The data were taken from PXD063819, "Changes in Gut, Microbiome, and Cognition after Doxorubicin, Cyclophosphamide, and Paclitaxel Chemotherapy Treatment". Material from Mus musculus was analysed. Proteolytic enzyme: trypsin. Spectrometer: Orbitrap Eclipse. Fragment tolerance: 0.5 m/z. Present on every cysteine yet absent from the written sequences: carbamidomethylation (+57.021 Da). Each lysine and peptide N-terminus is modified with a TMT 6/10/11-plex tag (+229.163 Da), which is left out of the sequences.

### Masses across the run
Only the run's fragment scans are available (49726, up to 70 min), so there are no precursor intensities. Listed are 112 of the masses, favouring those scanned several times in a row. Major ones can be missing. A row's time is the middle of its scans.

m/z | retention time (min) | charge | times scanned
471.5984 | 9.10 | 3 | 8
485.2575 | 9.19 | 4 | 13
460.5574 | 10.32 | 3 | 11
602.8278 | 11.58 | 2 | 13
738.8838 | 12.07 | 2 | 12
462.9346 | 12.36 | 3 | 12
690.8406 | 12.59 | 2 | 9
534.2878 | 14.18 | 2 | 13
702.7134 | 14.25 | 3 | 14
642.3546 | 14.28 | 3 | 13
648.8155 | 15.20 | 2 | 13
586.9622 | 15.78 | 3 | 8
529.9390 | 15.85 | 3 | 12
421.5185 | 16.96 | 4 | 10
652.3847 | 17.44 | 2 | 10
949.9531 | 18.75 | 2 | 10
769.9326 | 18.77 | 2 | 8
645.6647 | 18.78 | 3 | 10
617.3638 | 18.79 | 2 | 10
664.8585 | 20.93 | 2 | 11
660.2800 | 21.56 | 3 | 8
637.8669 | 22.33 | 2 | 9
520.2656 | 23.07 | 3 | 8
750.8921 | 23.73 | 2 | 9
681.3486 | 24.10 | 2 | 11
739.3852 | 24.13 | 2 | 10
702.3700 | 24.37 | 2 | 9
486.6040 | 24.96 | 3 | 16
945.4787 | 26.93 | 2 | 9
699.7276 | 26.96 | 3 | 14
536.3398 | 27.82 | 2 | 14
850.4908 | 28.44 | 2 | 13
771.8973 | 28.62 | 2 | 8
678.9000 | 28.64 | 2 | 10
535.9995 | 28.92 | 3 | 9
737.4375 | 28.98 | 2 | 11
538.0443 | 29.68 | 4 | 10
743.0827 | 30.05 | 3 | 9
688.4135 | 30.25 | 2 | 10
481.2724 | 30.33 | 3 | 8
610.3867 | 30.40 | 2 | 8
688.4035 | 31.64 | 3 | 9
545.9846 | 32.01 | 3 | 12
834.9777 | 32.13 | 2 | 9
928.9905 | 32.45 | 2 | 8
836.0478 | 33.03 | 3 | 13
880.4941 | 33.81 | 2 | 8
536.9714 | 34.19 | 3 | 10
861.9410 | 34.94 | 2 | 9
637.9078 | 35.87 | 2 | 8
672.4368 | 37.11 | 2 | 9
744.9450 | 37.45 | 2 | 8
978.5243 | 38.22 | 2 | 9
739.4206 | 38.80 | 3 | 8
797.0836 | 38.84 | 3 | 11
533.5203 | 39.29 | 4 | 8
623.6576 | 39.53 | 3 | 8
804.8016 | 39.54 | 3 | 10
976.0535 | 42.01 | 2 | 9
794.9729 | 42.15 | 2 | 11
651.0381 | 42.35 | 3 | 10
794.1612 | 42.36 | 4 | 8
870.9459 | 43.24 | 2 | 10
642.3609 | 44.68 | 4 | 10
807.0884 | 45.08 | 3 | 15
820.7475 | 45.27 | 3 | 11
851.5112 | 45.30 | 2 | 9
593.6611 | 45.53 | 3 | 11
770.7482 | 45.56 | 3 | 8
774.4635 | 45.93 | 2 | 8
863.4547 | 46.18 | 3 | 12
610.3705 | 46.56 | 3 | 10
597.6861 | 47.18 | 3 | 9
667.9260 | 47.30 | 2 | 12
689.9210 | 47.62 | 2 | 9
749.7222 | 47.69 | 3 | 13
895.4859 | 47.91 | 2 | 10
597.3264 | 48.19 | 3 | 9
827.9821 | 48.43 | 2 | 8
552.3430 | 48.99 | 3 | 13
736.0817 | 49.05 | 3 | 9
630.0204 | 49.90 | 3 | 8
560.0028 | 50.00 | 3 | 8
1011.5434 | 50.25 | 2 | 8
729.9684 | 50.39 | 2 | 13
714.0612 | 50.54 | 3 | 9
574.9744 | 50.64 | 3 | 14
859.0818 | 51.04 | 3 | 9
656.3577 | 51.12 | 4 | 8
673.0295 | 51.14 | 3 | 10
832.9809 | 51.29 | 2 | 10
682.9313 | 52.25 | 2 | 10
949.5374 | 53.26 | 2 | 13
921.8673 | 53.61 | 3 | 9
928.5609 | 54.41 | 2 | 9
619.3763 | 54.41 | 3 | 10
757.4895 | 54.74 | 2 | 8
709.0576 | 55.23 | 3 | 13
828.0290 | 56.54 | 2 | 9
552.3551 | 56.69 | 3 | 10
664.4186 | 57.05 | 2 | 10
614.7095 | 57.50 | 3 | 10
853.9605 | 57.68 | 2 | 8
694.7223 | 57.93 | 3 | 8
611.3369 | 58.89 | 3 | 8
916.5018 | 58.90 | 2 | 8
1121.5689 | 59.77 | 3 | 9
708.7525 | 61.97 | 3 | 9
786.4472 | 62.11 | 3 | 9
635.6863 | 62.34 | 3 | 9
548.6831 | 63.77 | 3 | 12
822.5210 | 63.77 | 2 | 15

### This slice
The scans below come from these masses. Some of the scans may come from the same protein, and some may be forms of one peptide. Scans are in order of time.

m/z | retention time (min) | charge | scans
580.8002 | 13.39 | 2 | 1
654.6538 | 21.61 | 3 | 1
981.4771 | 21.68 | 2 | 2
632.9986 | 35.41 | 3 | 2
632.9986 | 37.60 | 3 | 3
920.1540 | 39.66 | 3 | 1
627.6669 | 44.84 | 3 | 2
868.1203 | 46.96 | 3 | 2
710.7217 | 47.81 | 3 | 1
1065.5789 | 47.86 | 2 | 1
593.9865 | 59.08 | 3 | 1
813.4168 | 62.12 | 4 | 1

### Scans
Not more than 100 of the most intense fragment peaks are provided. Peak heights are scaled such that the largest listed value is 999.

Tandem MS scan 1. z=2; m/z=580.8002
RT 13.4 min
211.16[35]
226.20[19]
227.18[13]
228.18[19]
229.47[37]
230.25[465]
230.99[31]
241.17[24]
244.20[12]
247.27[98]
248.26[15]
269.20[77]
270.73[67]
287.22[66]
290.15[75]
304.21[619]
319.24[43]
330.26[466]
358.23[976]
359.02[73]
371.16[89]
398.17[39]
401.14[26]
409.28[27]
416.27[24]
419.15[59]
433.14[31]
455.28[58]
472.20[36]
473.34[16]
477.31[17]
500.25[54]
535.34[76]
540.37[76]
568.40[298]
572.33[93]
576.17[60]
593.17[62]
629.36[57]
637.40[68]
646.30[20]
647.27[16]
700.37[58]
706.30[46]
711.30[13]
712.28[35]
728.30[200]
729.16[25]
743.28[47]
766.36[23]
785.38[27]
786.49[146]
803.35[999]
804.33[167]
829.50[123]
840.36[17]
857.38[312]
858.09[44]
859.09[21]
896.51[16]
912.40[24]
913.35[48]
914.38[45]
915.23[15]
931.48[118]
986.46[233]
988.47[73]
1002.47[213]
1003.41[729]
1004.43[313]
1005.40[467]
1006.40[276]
Proposed peptide: QPLCEER
Confidence: firm, 99%
Source protein: Alpha-defensin 29 (Defa29, P17533)
Ions assigned:
y2	304.21
y3	433.14
y4	593.17
y5	706.30
y6	803.35
b1	358.23
b2	455.28
b3	568.40
b4	728.30
b5	857.38
b6	986.46
y4-NH3	576.17
y6-H2O	785.38
b4-NH3	711.30
b5-NH3	840.36
a1	330.26
a3	540.37
a4	700.37
a5	829.50
b4 M+1	729.16
y6 M+1	804.33

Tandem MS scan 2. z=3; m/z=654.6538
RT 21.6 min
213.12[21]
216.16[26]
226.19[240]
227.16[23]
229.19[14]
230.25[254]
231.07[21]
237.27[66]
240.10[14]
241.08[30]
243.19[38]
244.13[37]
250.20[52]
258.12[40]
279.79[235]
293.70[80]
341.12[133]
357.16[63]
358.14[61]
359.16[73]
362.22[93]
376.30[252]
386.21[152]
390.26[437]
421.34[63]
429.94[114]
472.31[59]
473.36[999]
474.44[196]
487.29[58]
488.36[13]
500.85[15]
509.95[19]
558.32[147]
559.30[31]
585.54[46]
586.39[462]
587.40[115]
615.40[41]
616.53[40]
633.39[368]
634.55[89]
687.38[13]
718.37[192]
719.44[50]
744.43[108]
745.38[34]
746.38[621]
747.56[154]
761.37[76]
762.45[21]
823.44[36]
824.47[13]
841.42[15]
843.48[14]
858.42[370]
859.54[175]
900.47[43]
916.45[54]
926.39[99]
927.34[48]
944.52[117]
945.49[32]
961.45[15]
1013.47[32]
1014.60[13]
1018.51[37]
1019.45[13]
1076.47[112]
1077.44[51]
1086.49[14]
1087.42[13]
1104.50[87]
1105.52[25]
Proposed peptide: CPVCPTCPQCPK
Confidence: firm, 99%
Source protein: Alpha-defensin 29 (Defa29, P17533)
Ions assigned:
y1	376.30
y2	473.36
y2++	237.27
y3	633.39
y4	761.37
y5	858.42
y5++	429.94
y6	1018.51
b1	390.26
b2	487.29
b3	586.39
b3++	293.70
b4	746.38
b5	843.48
b6	944.52
b7	1104.50
y3-H2O	615.40
y4-NH3	744.43
b6-H2O	926.39
a1	362.22
a3	558.32
a4	718.37
y2 M+1	474.44
b2 M+1	488.36
b3 M+1	587.40
y3 M+1	634.55
b4 M+1	747.56
y4 M+1	762.45
y5 M+1	859.54
b6-H2O M+1	927.34
b6 M+1	945.49
y6 M+1	1019.45
b7 M+1	1105.52

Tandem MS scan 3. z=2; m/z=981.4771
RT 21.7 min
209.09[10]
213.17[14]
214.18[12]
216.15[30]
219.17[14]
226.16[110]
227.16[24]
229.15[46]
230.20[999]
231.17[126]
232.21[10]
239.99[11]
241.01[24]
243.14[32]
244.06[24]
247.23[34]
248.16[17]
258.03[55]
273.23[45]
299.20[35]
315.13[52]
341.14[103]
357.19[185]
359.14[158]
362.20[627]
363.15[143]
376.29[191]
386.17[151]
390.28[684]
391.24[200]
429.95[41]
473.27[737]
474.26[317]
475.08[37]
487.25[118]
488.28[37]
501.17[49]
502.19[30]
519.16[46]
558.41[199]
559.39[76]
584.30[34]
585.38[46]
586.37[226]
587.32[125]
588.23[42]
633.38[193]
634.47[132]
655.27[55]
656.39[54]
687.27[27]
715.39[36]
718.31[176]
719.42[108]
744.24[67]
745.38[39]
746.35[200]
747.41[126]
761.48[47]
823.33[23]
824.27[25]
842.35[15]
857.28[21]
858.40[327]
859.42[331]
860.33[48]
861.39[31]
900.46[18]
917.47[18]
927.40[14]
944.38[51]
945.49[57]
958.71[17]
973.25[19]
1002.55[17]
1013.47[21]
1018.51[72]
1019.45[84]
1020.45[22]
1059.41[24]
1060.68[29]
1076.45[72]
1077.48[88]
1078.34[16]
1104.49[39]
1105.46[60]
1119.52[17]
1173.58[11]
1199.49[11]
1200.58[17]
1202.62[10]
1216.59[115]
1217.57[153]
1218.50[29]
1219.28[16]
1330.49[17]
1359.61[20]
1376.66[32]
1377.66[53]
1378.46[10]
The same neutral mass as scan 2, at another charge and at about the same time. Recurring here: that scan's b6, b7, y1, y2, y3, y4, y5 and y6.
Proposed peptide: CPVCPTCPQCPK
Confidence: firm, 99%
Source protein: Alpha-defensin 29 (Defa29, P17533)
Ions assigned:
y1	376.29
y2	473.27
y3	633.38
y4	761.48
y5	858.40
y6	1018.51
y8	1216.59
y9	1376.66
b1	390.28
b2	487.25
b3	586.37
b4	746.35
b6	944.38
b7	1104.49
y9-NH3	1359.61
a1	362.20
a3	558.41
a4	718.31
a7	1076.45
b1 M+1	391.24
y2 M+1	474.26
b2 M+1	488.28
b4 M+1	747.41

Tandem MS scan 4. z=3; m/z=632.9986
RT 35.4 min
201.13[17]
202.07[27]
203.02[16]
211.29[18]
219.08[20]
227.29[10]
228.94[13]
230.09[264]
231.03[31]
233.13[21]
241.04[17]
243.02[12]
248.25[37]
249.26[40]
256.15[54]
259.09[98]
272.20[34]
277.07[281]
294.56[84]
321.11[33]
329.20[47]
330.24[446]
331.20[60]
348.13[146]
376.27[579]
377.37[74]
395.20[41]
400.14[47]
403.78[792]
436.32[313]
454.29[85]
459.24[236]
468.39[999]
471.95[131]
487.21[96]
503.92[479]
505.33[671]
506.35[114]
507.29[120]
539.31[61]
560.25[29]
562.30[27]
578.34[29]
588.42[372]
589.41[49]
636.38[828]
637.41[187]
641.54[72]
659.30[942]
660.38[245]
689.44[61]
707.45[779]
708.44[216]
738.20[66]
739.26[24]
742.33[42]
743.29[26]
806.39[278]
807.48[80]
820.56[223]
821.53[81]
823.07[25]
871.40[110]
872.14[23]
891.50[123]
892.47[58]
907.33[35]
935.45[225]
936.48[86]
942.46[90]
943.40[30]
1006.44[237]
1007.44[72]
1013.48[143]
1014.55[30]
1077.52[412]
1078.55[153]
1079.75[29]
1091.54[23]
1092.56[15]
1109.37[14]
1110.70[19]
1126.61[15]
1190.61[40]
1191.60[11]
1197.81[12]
Proposed peptide: TQEAM[Oxidation]EAALAMEK
Confidence: firm, 99%
Source protein: Ferritin light chain 1 (Ftl1, P29391)
Ions assigned:
y1	376.27
y2	505.33
y3	636.38
y4	707.45
y5	820.56
y6	891.50
y8	1091.54
b2	459.24
b3	588.42
b4	659.30
b4++	330.24
b5	806.39
b5++	403.78
b6	935.45
b6++	468.39
b7	1006.44
b7++	503.92
b8	1077.52
b8++	539.31
b9	1190.61
y4-H2O	689.44
a3	560.25
y1 M+1	377.37
y2 M+1	506.35
b3 M+1	589.41
y3 M+1	637.41
b4 M+1	660.38
y4 M+1	708.44
b5 M+1	807.48
y5 M+1	821.53
y6 M+1	892.47
b6 M+1	936.48
b7 M+1	1007.44
b8 M+1	1078.55
y8 M+1	1092.56
b9 M+1	1191.60

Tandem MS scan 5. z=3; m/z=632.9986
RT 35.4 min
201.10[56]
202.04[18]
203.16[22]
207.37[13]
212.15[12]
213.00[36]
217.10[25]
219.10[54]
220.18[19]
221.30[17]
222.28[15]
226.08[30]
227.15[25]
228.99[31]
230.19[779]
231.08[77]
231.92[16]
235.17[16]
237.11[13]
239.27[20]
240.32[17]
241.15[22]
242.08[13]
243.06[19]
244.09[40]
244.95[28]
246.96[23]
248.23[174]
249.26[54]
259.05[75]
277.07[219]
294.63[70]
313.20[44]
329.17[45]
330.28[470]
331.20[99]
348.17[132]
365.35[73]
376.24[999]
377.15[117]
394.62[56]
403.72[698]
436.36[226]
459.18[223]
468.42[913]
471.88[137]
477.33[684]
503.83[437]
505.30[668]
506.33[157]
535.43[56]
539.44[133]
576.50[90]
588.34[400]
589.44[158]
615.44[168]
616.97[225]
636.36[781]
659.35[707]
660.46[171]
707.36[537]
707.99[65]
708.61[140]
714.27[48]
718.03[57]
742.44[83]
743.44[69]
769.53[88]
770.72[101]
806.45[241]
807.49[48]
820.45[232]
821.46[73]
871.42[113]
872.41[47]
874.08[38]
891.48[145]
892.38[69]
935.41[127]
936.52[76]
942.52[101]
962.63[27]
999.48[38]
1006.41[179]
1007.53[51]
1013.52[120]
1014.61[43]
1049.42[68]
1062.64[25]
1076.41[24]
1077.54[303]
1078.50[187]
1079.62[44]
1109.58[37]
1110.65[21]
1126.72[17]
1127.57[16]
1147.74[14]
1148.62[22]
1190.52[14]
Same precursor as scan 4 and at about the same time. The peaks in common include that scan's b8, b8++, y1, y2, y3, y4, y5 and y6.
Proposed peptide: TQEAM[Oxidation]EAALAMEK
Confidence: firm, 99%
Source protein: Ferritin light chain 1 (Ftl1, P29391)
Ions assigned:
y1	376.24
y2	505.30
y3	636.36
y4	707.36
y5	820.45
y6	891.48
y7	962.63
b2++	230.19
b3	588.34
b4	659.35
b4++	330.28
b5	806.45
b5++	403.72
b6	935.41
b6++	468.42
b7	1006.41
b7++	503.83
b8	1077.54
b8++	539.44
b2 or b6-H2O++	459.18
y1 M+1	377.15
y2 M+1	506.33
b3 M+1	589.44
b4 M+1	660.46
b5 M+1	807.49
y5 M+1	821.46
y6 M+1	892.38
b6 M+1	936.52
b7 M+1	1007.53
b8 M+1	1078.50

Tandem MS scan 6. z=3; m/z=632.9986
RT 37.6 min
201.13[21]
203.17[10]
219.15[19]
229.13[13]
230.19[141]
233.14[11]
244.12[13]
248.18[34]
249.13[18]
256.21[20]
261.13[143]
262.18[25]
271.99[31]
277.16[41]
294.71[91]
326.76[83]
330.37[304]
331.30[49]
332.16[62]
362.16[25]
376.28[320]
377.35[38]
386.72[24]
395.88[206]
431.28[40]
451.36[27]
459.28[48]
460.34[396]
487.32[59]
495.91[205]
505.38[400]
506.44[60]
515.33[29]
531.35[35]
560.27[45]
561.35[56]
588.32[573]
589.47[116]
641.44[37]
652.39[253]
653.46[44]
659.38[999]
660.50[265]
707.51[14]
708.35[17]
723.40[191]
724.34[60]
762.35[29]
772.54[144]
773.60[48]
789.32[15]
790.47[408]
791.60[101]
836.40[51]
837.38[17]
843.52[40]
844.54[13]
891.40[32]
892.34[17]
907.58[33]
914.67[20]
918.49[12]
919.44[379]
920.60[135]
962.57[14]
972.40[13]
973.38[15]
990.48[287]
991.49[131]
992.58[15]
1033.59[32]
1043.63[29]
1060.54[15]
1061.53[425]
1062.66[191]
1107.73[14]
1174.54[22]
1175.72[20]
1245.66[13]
The same precursor as scan 4, but 2 min later. A modification may sit on another residue here, which would move the fragments between the two sites. Shared peaks include scan 4's b2, b3, b4, b4++, y1 and y2.
Proposed peptide: TQEAMEAALAM[Oxidation]EK
Confidence: firm, 99%
Source protein: Ferritin light chain 1 (Ftl1, P29391)
Ions assigned:
y1	376.28
y2	505.38
y3	652.39
y3++	326.76
y4	723.40
y4++	362.16
y5	836.40
y6	907.58
b2	459.28
b2++	230.19
b3	588.32
b3++	294.71
b4	659.38
b4++	330.37
b5	790.47
b5++	395.88
b6	919.44
b6++	460.34
b7	990.48
b7++	495.91
b8	1061.53
b8++	531.35
b9	1174.54
b10	1245.66
b4-H2O	641.44
b5-H2O	772.54
b6-H2O++	451.36
a2	431.28
a3	560.27
y1 M+1	377.35
y2 M+1	506.44
b3 M+1	589.47
y3 M+1	653.46
b4 M+1	660.50
y4 M+1	724.34
b5-H2O M+1	773.60
b5 M+1	791.60
y5 M+1	837.38
b6 M+1	920.60
b7 M+1	991.49
b8 M+1	1062.66
b9 M+1	1175.72

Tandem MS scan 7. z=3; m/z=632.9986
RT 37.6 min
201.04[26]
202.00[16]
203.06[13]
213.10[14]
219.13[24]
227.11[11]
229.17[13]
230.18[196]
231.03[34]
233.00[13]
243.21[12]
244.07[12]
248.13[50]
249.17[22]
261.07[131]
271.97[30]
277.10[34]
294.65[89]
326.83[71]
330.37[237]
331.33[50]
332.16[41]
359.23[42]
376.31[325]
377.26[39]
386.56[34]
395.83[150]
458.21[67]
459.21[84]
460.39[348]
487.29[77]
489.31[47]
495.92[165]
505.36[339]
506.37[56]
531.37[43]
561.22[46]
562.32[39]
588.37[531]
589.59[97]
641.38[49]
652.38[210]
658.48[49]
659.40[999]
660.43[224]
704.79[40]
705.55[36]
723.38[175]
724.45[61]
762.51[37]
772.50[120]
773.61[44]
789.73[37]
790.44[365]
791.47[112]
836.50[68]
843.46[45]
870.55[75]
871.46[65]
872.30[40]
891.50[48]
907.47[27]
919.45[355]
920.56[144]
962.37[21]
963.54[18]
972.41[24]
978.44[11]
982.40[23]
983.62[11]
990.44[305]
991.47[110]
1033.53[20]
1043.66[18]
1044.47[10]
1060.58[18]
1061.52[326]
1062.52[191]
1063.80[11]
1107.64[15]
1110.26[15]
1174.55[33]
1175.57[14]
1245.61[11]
Same precursor as scan 4, but 2 min later. A modification may sit on another residue here, which would move the fragments between the two sites. Shared peaks include scan 4's b2, b3, b4, b4++, y1 and y2.
Proposed peptide: TQEAMEAALAM[Oxidation]EK
Confidence: firm, 99%
Source protein: Ferritin light chain 1 (Ftl1, P29391)
Ions assigned:
y1	376.31
y2	505.36
y3	652.38
y3++	326.83
y4	723.38
y5	836.50
y6	907.47
y8	1107.64
b2	459.21
b2++	230.18
b3	588.37
b3++	294.65
b4	659.40
b4++	330.37
b5	790.44
b5++	395.83
b6	919.45
b6++	460.39
b7	990.44
b7++	495.92
b8	1061.52
b8++	531.37
b9	1174.55
y1-NH3	359.23
b4-H2O	641.38
b5-H2O	772.50
y1 M+1	377.26
y2 M+1	506.37
b4 M+1	660.43
y4 M+1	724.45
b5-H2O M+1	773.61
b5 M+1	791.47
b6 M+1	920.56
b7 M+1	991.47
b8 M+1	1062.52
b9 M+1	1175.57

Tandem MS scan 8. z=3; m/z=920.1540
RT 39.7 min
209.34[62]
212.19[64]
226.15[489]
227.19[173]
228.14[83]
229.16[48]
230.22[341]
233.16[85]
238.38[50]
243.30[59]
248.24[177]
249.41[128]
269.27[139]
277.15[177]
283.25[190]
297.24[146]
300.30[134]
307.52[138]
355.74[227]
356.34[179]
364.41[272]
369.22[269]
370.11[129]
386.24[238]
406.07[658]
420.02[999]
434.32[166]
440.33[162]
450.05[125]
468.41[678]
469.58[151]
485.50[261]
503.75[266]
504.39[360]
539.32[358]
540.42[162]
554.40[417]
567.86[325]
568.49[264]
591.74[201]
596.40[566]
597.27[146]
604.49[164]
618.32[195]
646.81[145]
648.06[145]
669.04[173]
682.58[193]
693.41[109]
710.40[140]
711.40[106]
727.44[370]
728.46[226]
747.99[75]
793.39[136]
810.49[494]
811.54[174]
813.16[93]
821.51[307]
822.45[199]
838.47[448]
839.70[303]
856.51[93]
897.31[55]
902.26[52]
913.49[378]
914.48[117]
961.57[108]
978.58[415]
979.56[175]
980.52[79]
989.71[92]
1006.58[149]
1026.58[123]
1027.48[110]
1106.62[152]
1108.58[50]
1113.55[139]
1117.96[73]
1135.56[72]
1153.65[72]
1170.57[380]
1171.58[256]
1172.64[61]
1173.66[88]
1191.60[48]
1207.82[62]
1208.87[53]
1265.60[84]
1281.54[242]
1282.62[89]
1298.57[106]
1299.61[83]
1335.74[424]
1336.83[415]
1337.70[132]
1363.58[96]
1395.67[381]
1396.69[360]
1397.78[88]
Proposed peptide: RVAGPQPAQTGAPQGSLGEYLFER
Confidence: firm, 99%
Source protein: Ferritin light chain 1 (Ftl1, P29391)
Ions assigned:
y3++	226.15
y5	727.44
y5++	364.41
y6	856.51
y7	913.49
y8	1026.58
y9	1113.55
y10	1170.57
y11	1298.57
y12	1395.67
y15++	813.16
b1	386.24
b2++	243.30
b5	710.40
b5++	355.74
b6	838.47
b6++	420.02
b7++	468.41
b8	1006.58
b8++	503.75
b9++	567.86
b10++	618.32
b11++	646.81
b12++	682.58
y10-NH3	1153.65
b3-NH3	539.32
b4-NH3	596.40
b5-NH3	693.41
b6-NH3	821.51
a9	1106.62
b3-NH3 M+1	540.42
b4-NH3 M+1	597.27
y5 M+1	728.46
b6-NH3 M+1	822.45
y7 M+1	914.48
y10 M+1	1171.58
y11 M+1	1299.61
y12 M+1	1396.69

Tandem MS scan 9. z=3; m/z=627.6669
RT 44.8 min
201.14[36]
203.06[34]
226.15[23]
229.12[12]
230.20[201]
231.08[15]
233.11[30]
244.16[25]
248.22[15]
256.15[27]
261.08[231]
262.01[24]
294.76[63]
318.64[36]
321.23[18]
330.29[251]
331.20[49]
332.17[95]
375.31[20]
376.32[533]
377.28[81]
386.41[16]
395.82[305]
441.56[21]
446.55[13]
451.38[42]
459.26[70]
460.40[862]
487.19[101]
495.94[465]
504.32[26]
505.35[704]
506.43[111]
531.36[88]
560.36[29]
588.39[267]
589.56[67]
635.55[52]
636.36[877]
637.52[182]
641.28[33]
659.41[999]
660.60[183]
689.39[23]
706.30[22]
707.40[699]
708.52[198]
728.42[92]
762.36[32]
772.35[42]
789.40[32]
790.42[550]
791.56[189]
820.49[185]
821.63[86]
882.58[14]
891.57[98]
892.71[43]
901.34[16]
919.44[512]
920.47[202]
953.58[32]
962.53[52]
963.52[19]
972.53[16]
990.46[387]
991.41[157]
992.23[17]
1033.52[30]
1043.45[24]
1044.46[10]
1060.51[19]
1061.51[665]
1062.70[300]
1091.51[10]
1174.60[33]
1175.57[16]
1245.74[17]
Against scan 4, this peptide measures about 16.00 Da lighter. The peaks in common include that scan's b4, b4++, y1, y2, y3, y4, y5 and y6. Shifted by that mass, divided by the ion's charge: that scan's b5 to 790.42, b5++ to 395.82, b6 to 919.44, b6++ to 460.40, b7 to 990.46.
Proposed peptide: TQEAMEAALAMEK
Confidence: firm, 99%
Source protein: Ferritin light chain 1 (Ftl1, P29391)
Ions assigned:
y1	376.32
y2	505.35
y3	636.36
y3++	318.64
y4	707.40
y5	820.49
y6	891.57
y7	962.53
b2	459.26
b2++	230.20
b3	588.39
b4	659.41
b4++	330.29
b5	790.42
b5++	395.82
b6	919.44
b6++	460.40
b7	990.46
b7++	495.94
b8	1061.51
b8++	531.36
b9	1174.60
b10	1245.74
b4-H2O	641.28
b5-H2O	772.35
b6-H2O++	451.38
b8-H2O	1043.45
a3	560.36
y1 M+1	377.28
y2 M+1	506.43
b3 M+1	589.56
y3 M+1	637.52
b4 M+1	660.60
y4 M+1	708.52
b5 M+1	791.56
y5 M+1	821.63
y6 M+1	892.71
b6 M+1	920.47
y7 M+1	963.52
b7 M+1	991.41
b8 M+1	1062.70
b9 M+1	1175.57

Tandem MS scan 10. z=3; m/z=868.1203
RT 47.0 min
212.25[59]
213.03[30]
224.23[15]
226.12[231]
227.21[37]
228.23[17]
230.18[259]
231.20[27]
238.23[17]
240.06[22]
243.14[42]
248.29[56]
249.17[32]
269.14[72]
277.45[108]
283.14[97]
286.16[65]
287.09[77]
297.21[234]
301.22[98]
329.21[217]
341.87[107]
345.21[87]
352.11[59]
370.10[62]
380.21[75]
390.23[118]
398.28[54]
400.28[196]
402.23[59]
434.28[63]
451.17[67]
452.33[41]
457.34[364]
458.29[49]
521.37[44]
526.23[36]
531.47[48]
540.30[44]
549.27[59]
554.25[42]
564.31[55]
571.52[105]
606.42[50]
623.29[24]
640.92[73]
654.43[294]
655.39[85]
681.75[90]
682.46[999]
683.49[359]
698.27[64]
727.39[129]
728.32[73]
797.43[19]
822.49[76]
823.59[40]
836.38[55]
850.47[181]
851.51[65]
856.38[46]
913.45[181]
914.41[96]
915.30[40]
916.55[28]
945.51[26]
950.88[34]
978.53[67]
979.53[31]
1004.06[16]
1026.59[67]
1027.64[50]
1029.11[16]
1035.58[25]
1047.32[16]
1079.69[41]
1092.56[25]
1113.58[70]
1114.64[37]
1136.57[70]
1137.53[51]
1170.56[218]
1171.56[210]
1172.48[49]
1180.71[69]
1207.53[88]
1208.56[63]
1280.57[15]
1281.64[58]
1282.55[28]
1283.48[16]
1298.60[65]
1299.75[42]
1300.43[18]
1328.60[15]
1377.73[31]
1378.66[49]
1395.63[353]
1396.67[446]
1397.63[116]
Relative to scan 8, the neutral mass is about 156.10 Da lighter. The peaks in common include that scan's y5, y6, y7, y8, y9, y10, y11 and y12. Moved by the same mass, divided by the ion's charge: scan 8's b6 to 682.46 (b5 here), b6++ to 341.87 (b5++ here), b7++ to 390.23 (b6++ here), b8 to 850.47 (b7 here).
Proposed peptide: VAGPQPAQTGAPQGSLGEYLFER
Confidence: firm, 99%
Source protein: Ferritin light chain 1 (Ftl1, P29391)
Ions assigned:
y3	451.17
y3++	226.12
y4	564.31
y4++	283.14
y5	727.39
y6	856.38
y7	913.45
y8	1026.59
y9	1113.58
y10	1170.56
y11	1298.60
y12	1395.63
y12++	698.27
b1	329.21
b2	400.28
b3	457.34
b5	682.46
b5++	341.87
b6++	390.23
b7	850.47
b8	978.53
b9	1079.69
b10	1136.57
b11	1207.53
y2-H2O	286.16
y2-NH3	287.09
y11-NH3	1281.64
y12-H2O	1377.73
y12-NH3	1378.66
a1	301.22
a5	654.43
b3 M+1	458.29
b5 M+1	683.49
y5 M+1	728.32
b7 M+1	851.51
y7 M+1	914.41
b8 M+1	979.53
y8 M+1	1027.64
y9 M+1	1114.64
b11 M+1	1208.56
y11-NH3 M+1	1282.55
y11 M+1	1299.75

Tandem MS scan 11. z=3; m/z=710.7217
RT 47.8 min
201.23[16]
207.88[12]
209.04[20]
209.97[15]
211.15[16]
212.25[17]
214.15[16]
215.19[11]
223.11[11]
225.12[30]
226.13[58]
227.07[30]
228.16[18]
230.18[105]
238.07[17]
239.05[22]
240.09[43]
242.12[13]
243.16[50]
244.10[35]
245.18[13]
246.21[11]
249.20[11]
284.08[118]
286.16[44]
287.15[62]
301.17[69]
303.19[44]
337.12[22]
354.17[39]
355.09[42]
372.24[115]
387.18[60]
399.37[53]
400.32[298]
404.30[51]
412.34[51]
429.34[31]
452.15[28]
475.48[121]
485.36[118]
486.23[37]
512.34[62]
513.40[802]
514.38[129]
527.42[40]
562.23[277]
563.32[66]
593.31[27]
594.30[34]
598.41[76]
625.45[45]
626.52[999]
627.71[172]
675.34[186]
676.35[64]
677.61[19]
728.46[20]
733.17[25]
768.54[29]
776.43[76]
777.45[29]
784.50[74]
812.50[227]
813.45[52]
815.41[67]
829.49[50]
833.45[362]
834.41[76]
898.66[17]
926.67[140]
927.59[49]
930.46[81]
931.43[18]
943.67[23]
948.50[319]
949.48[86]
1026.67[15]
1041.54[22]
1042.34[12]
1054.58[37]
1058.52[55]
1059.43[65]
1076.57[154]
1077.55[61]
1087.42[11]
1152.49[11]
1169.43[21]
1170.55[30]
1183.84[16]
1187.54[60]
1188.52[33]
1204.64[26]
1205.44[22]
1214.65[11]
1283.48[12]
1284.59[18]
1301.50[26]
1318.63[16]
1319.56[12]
Proposed peptide: GLLLWNQQDGTLSATQR
Confidence: firm, 99%
Source protein: ER membrane protein complex subunit 10 (Emc10, Q3TAS6)
Ions assigned:
y2	303.19
y3	404.30
y5	562.23
y6	675.34
y7	776.43
y8	833.45
y9	948.50
y10	1076.57
y11	1204.64
y12	1318.63
b1	287.15
b2	400.32
b3	513.40
b4	626.52
b5	812.50
b6	926.67
b7	1054.58
y2-NH3	286.16
y3-NH3	387.18
y9-H2O	930.46
y10-H2O	1058.52
a2	372.24
a3	485.36
b3 M+1	514.38
y5 M+1	563.32
b4 M+1	627.71
y6 M+1	676.35
y7 M+1	777.45
b5 M+1	813.45
y8 M+1	834.41
b6 M+1	927.59
y9-H2O M+1	931.43
y9 M+1	949.48
y10 M+1	1077.55
y11 M+1	1205.44
y12 M+1	1319.56

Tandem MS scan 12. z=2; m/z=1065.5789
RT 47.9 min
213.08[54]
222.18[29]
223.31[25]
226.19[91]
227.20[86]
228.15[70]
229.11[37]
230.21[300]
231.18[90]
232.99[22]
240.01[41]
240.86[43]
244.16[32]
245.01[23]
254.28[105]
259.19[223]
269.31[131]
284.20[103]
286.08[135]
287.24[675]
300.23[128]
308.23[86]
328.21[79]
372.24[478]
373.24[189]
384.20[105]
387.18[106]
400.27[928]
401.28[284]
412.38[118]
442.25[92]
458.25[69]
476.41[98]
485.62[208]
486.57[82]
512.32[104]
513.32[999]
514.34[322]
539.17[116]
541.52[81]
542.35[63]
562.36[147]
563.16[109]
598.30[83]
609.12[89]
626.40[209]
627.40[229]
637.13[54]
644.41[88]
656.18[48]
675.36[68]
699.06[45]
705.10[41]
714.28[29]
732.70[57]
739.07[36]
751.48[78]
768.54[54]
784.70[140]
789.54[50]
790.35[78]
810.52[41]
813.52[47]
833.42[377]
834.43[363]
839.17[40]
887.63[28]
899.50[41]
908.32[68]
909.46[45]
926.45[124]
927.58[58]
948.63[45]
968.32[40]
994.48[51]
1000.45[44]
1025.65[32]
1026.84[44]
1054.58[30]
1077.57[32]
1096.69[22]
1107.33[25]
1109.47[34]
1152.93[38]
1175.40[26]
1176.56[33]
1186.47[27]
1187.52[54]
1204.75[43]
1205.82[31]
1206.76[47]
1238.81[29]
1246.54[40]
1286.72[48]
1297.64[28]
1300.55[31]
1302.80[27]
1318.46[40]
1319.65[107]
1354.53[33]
The same neutral mass as scan 11, at another charge and at about the same time. The peaks in common include scan 11's b2, b3, b4, b6, b7, y5, y6 and y8.
Proposed peptide: GLLLWNQQDGTLSATQR
Confidence: firm, 99%
Source protein: ER membrane protein complex subunit 10 (Emc10, Q3TAS6)
Ions assigned:
y5	562.36
y6	675.36
y8	833.42
b1	287.24
b2	400.27
b3	513.32
b4	626.40
b6	926.45
b7	1054.58
b9	1297.64
y2-NH3	286.08
y3-NH3	387.18
y4-NH3	458.25
y11-H2O	1186.47
y11-NH3	1187.52
y12-H2O	1300.55
a1	259.19
a2	372.24
b2 M+1	401.28
b3 M+1	514.34
b6 M+1	927.58

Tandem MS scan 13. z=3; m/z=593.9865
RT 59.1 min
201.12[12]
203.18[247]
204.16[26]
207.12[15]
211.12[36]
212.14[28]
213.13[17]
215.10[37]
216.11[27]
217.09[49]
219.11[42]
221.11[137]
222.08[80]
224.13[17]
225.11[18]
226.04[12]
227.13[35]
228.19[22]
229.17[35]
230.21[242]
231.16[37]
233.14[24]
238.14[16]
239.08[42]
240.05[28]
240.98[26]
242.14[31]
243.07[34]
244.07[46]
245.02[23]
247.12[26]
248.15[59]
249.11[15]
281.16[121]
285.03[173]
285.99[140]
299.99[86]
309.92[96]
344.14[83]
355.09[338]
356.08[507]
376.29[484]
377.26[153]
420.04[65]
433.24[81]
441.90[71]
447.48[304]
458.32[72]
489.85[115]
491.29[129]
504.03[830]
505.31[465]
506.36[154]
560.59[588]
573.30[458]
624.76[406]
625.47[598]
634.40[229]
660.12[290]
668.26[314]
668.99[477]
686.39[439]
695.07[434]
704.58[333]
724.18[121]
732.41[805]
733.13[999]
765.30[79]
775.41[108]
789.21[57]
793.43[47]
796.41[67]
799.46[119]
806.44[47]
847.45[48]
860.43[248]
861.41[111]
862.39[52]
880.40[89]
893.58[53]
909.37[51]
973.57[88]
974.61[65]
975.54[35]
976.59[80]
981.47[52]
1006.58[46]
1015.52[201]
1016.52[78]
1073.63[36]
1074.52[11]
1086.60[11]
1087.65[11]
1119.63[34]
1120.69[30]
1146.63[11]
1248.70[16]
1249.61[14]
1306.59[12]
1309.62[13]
Proposed peptide: LDDILTDMEEK
Confidence: firm, 99%
Source protein: 5-phosphohydroxy-L-lysine phospho-lyase (Phykpl, Q8R1K4)
Ions assigned:
y1	376.29
y2	505.31
y3	634.40
y4	765.30
y5	880.40
y6	981.47
y6++	491.29
b2	458.32
b3	573.30
b4	686.39
b5	799.46
b7	1015.52
b8	1146.63
b6-H2O++	441.90
y1 M+1	377.26
y2 M+1	506.36
b7 M+1	1016.52

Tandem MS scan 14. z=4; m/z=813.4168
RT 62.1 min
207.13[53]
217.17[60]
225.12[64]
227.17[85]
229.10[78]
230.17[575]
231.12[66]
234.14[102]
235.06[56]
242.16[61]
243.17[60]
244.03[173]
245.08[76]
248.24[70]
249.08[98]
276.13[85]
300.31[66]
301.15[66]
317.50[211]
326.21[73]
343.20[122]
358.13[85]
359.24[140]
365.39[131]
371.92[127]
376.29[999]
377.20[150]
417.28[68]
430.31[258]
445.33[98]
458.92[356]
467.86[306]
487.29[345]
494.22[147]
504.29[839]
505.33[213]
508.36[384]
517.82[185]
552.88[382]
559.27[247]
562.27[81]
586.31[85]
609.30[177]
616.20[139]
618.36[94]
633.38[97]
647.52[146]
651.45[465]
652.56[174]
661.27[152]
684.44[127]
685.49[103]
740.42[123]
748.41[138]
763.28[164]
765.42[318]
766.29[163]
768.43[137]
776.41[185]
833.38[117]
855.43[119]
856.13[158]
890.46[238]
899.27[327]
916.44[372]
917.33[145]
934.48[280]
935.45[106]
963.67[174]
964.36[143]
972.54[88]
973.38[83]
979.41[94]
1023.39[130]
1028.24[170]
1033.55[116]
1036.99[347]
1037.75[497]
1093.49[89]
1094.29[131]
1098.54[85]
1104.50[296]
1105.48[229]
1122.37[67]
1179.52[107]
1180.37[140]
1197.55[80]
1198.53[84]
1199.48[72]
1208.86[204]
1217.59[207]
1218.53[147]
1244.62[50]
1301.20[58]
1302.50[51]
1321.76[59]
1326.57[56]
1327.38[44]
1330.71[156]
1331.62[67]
Proposed peptide: EAEGCGTVALLLEHSFELGDGANFQK
Confidence: firm, 99%
Source protein: ER membrane protein complex subunit 10 (Emc10, Q3TAS6)
Ions assigned:
y1	376.29
y2	504.29
y3	651.45
y3++	326.21
y4	765.42
b1	359.24
b2	430.31
b3	559.27
b5	776.41
b6	833.38
b7	934.48
b7++	467.86
b8	1033.55
b9	1104.50
b9++	552.88
b10	1217.59
b11	1330.71
b14++	855.43
b15++	899.27
b16++	972.54
b17++	1036.99
b18++	1093.49
b20++	1179.52
y2-NH3	487.29
y3-H2O	633.38
b16-H2O++	963.67
b17-H2O++	1028.24
y1 M+1	377.20
y2 M+1	505.33
y3 M+1	652.56
y4 M+1	766.29
b7 M+1	935.45
b9 M+1	1105.48
b10 M+1	1218.53
b11 M+1	1331.62

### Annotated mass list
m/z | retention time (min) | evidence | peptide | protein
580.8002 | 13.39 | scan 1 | QPLCEER | Defa29
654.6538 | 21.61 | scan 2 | CPVCPTCPQCPK | Defa29
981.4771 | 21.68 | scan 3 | CPVCPTCPQCPK | Defa29
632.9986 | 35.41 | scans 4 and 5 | TQEAM[Oxidation]EAALAMEK | Ftl1
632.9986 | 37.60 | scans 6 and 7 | TQEAMEAALAM[Oxidation]EK | Ftl1
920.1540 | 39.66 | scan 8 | RVAGPQPAQTGAPQGSLGEYLFER | Ftl1
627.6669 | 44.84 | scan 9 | TQEAMEAALAMEK | Ftl1
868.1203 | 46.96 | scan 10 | VAGPQPAQTGAPQGSLGEYLFER | Ftl1
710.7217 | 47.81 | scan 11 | GLLLWNQQDGTLSATQR | Emc10
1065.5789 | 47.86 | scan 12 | GLLLWNQQDGTLSATQR | Emc10
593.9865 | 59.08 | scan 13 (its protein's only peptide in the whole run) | LDDILTDMEEK | Phykpl (rests on one peptide)
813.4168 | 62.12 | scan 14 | EAEGCGTVALLLEHSFELGDGANFQK | Emc10

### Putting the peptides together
- Scans 1, 2 and 3: 2 peptides of Alpha-defensin 29 (Defa29, P17533). These scans cover residues 80-98 of its 116 residues.
- Scans 4, 5, 6, 7, 8, 9 and 10: 3 peptides of Ferritin light chain 1 (Ftl1, P29391). These scans cover residues 93-105 and 154-177 of its 183 residues.
- Scans 11, 12 and 14: 2 peptides of ER membrane protein complex subunit 10 (Emc10, Q3TAS6). These scans cover residues 45-70 and 72-88 of its 258 residues.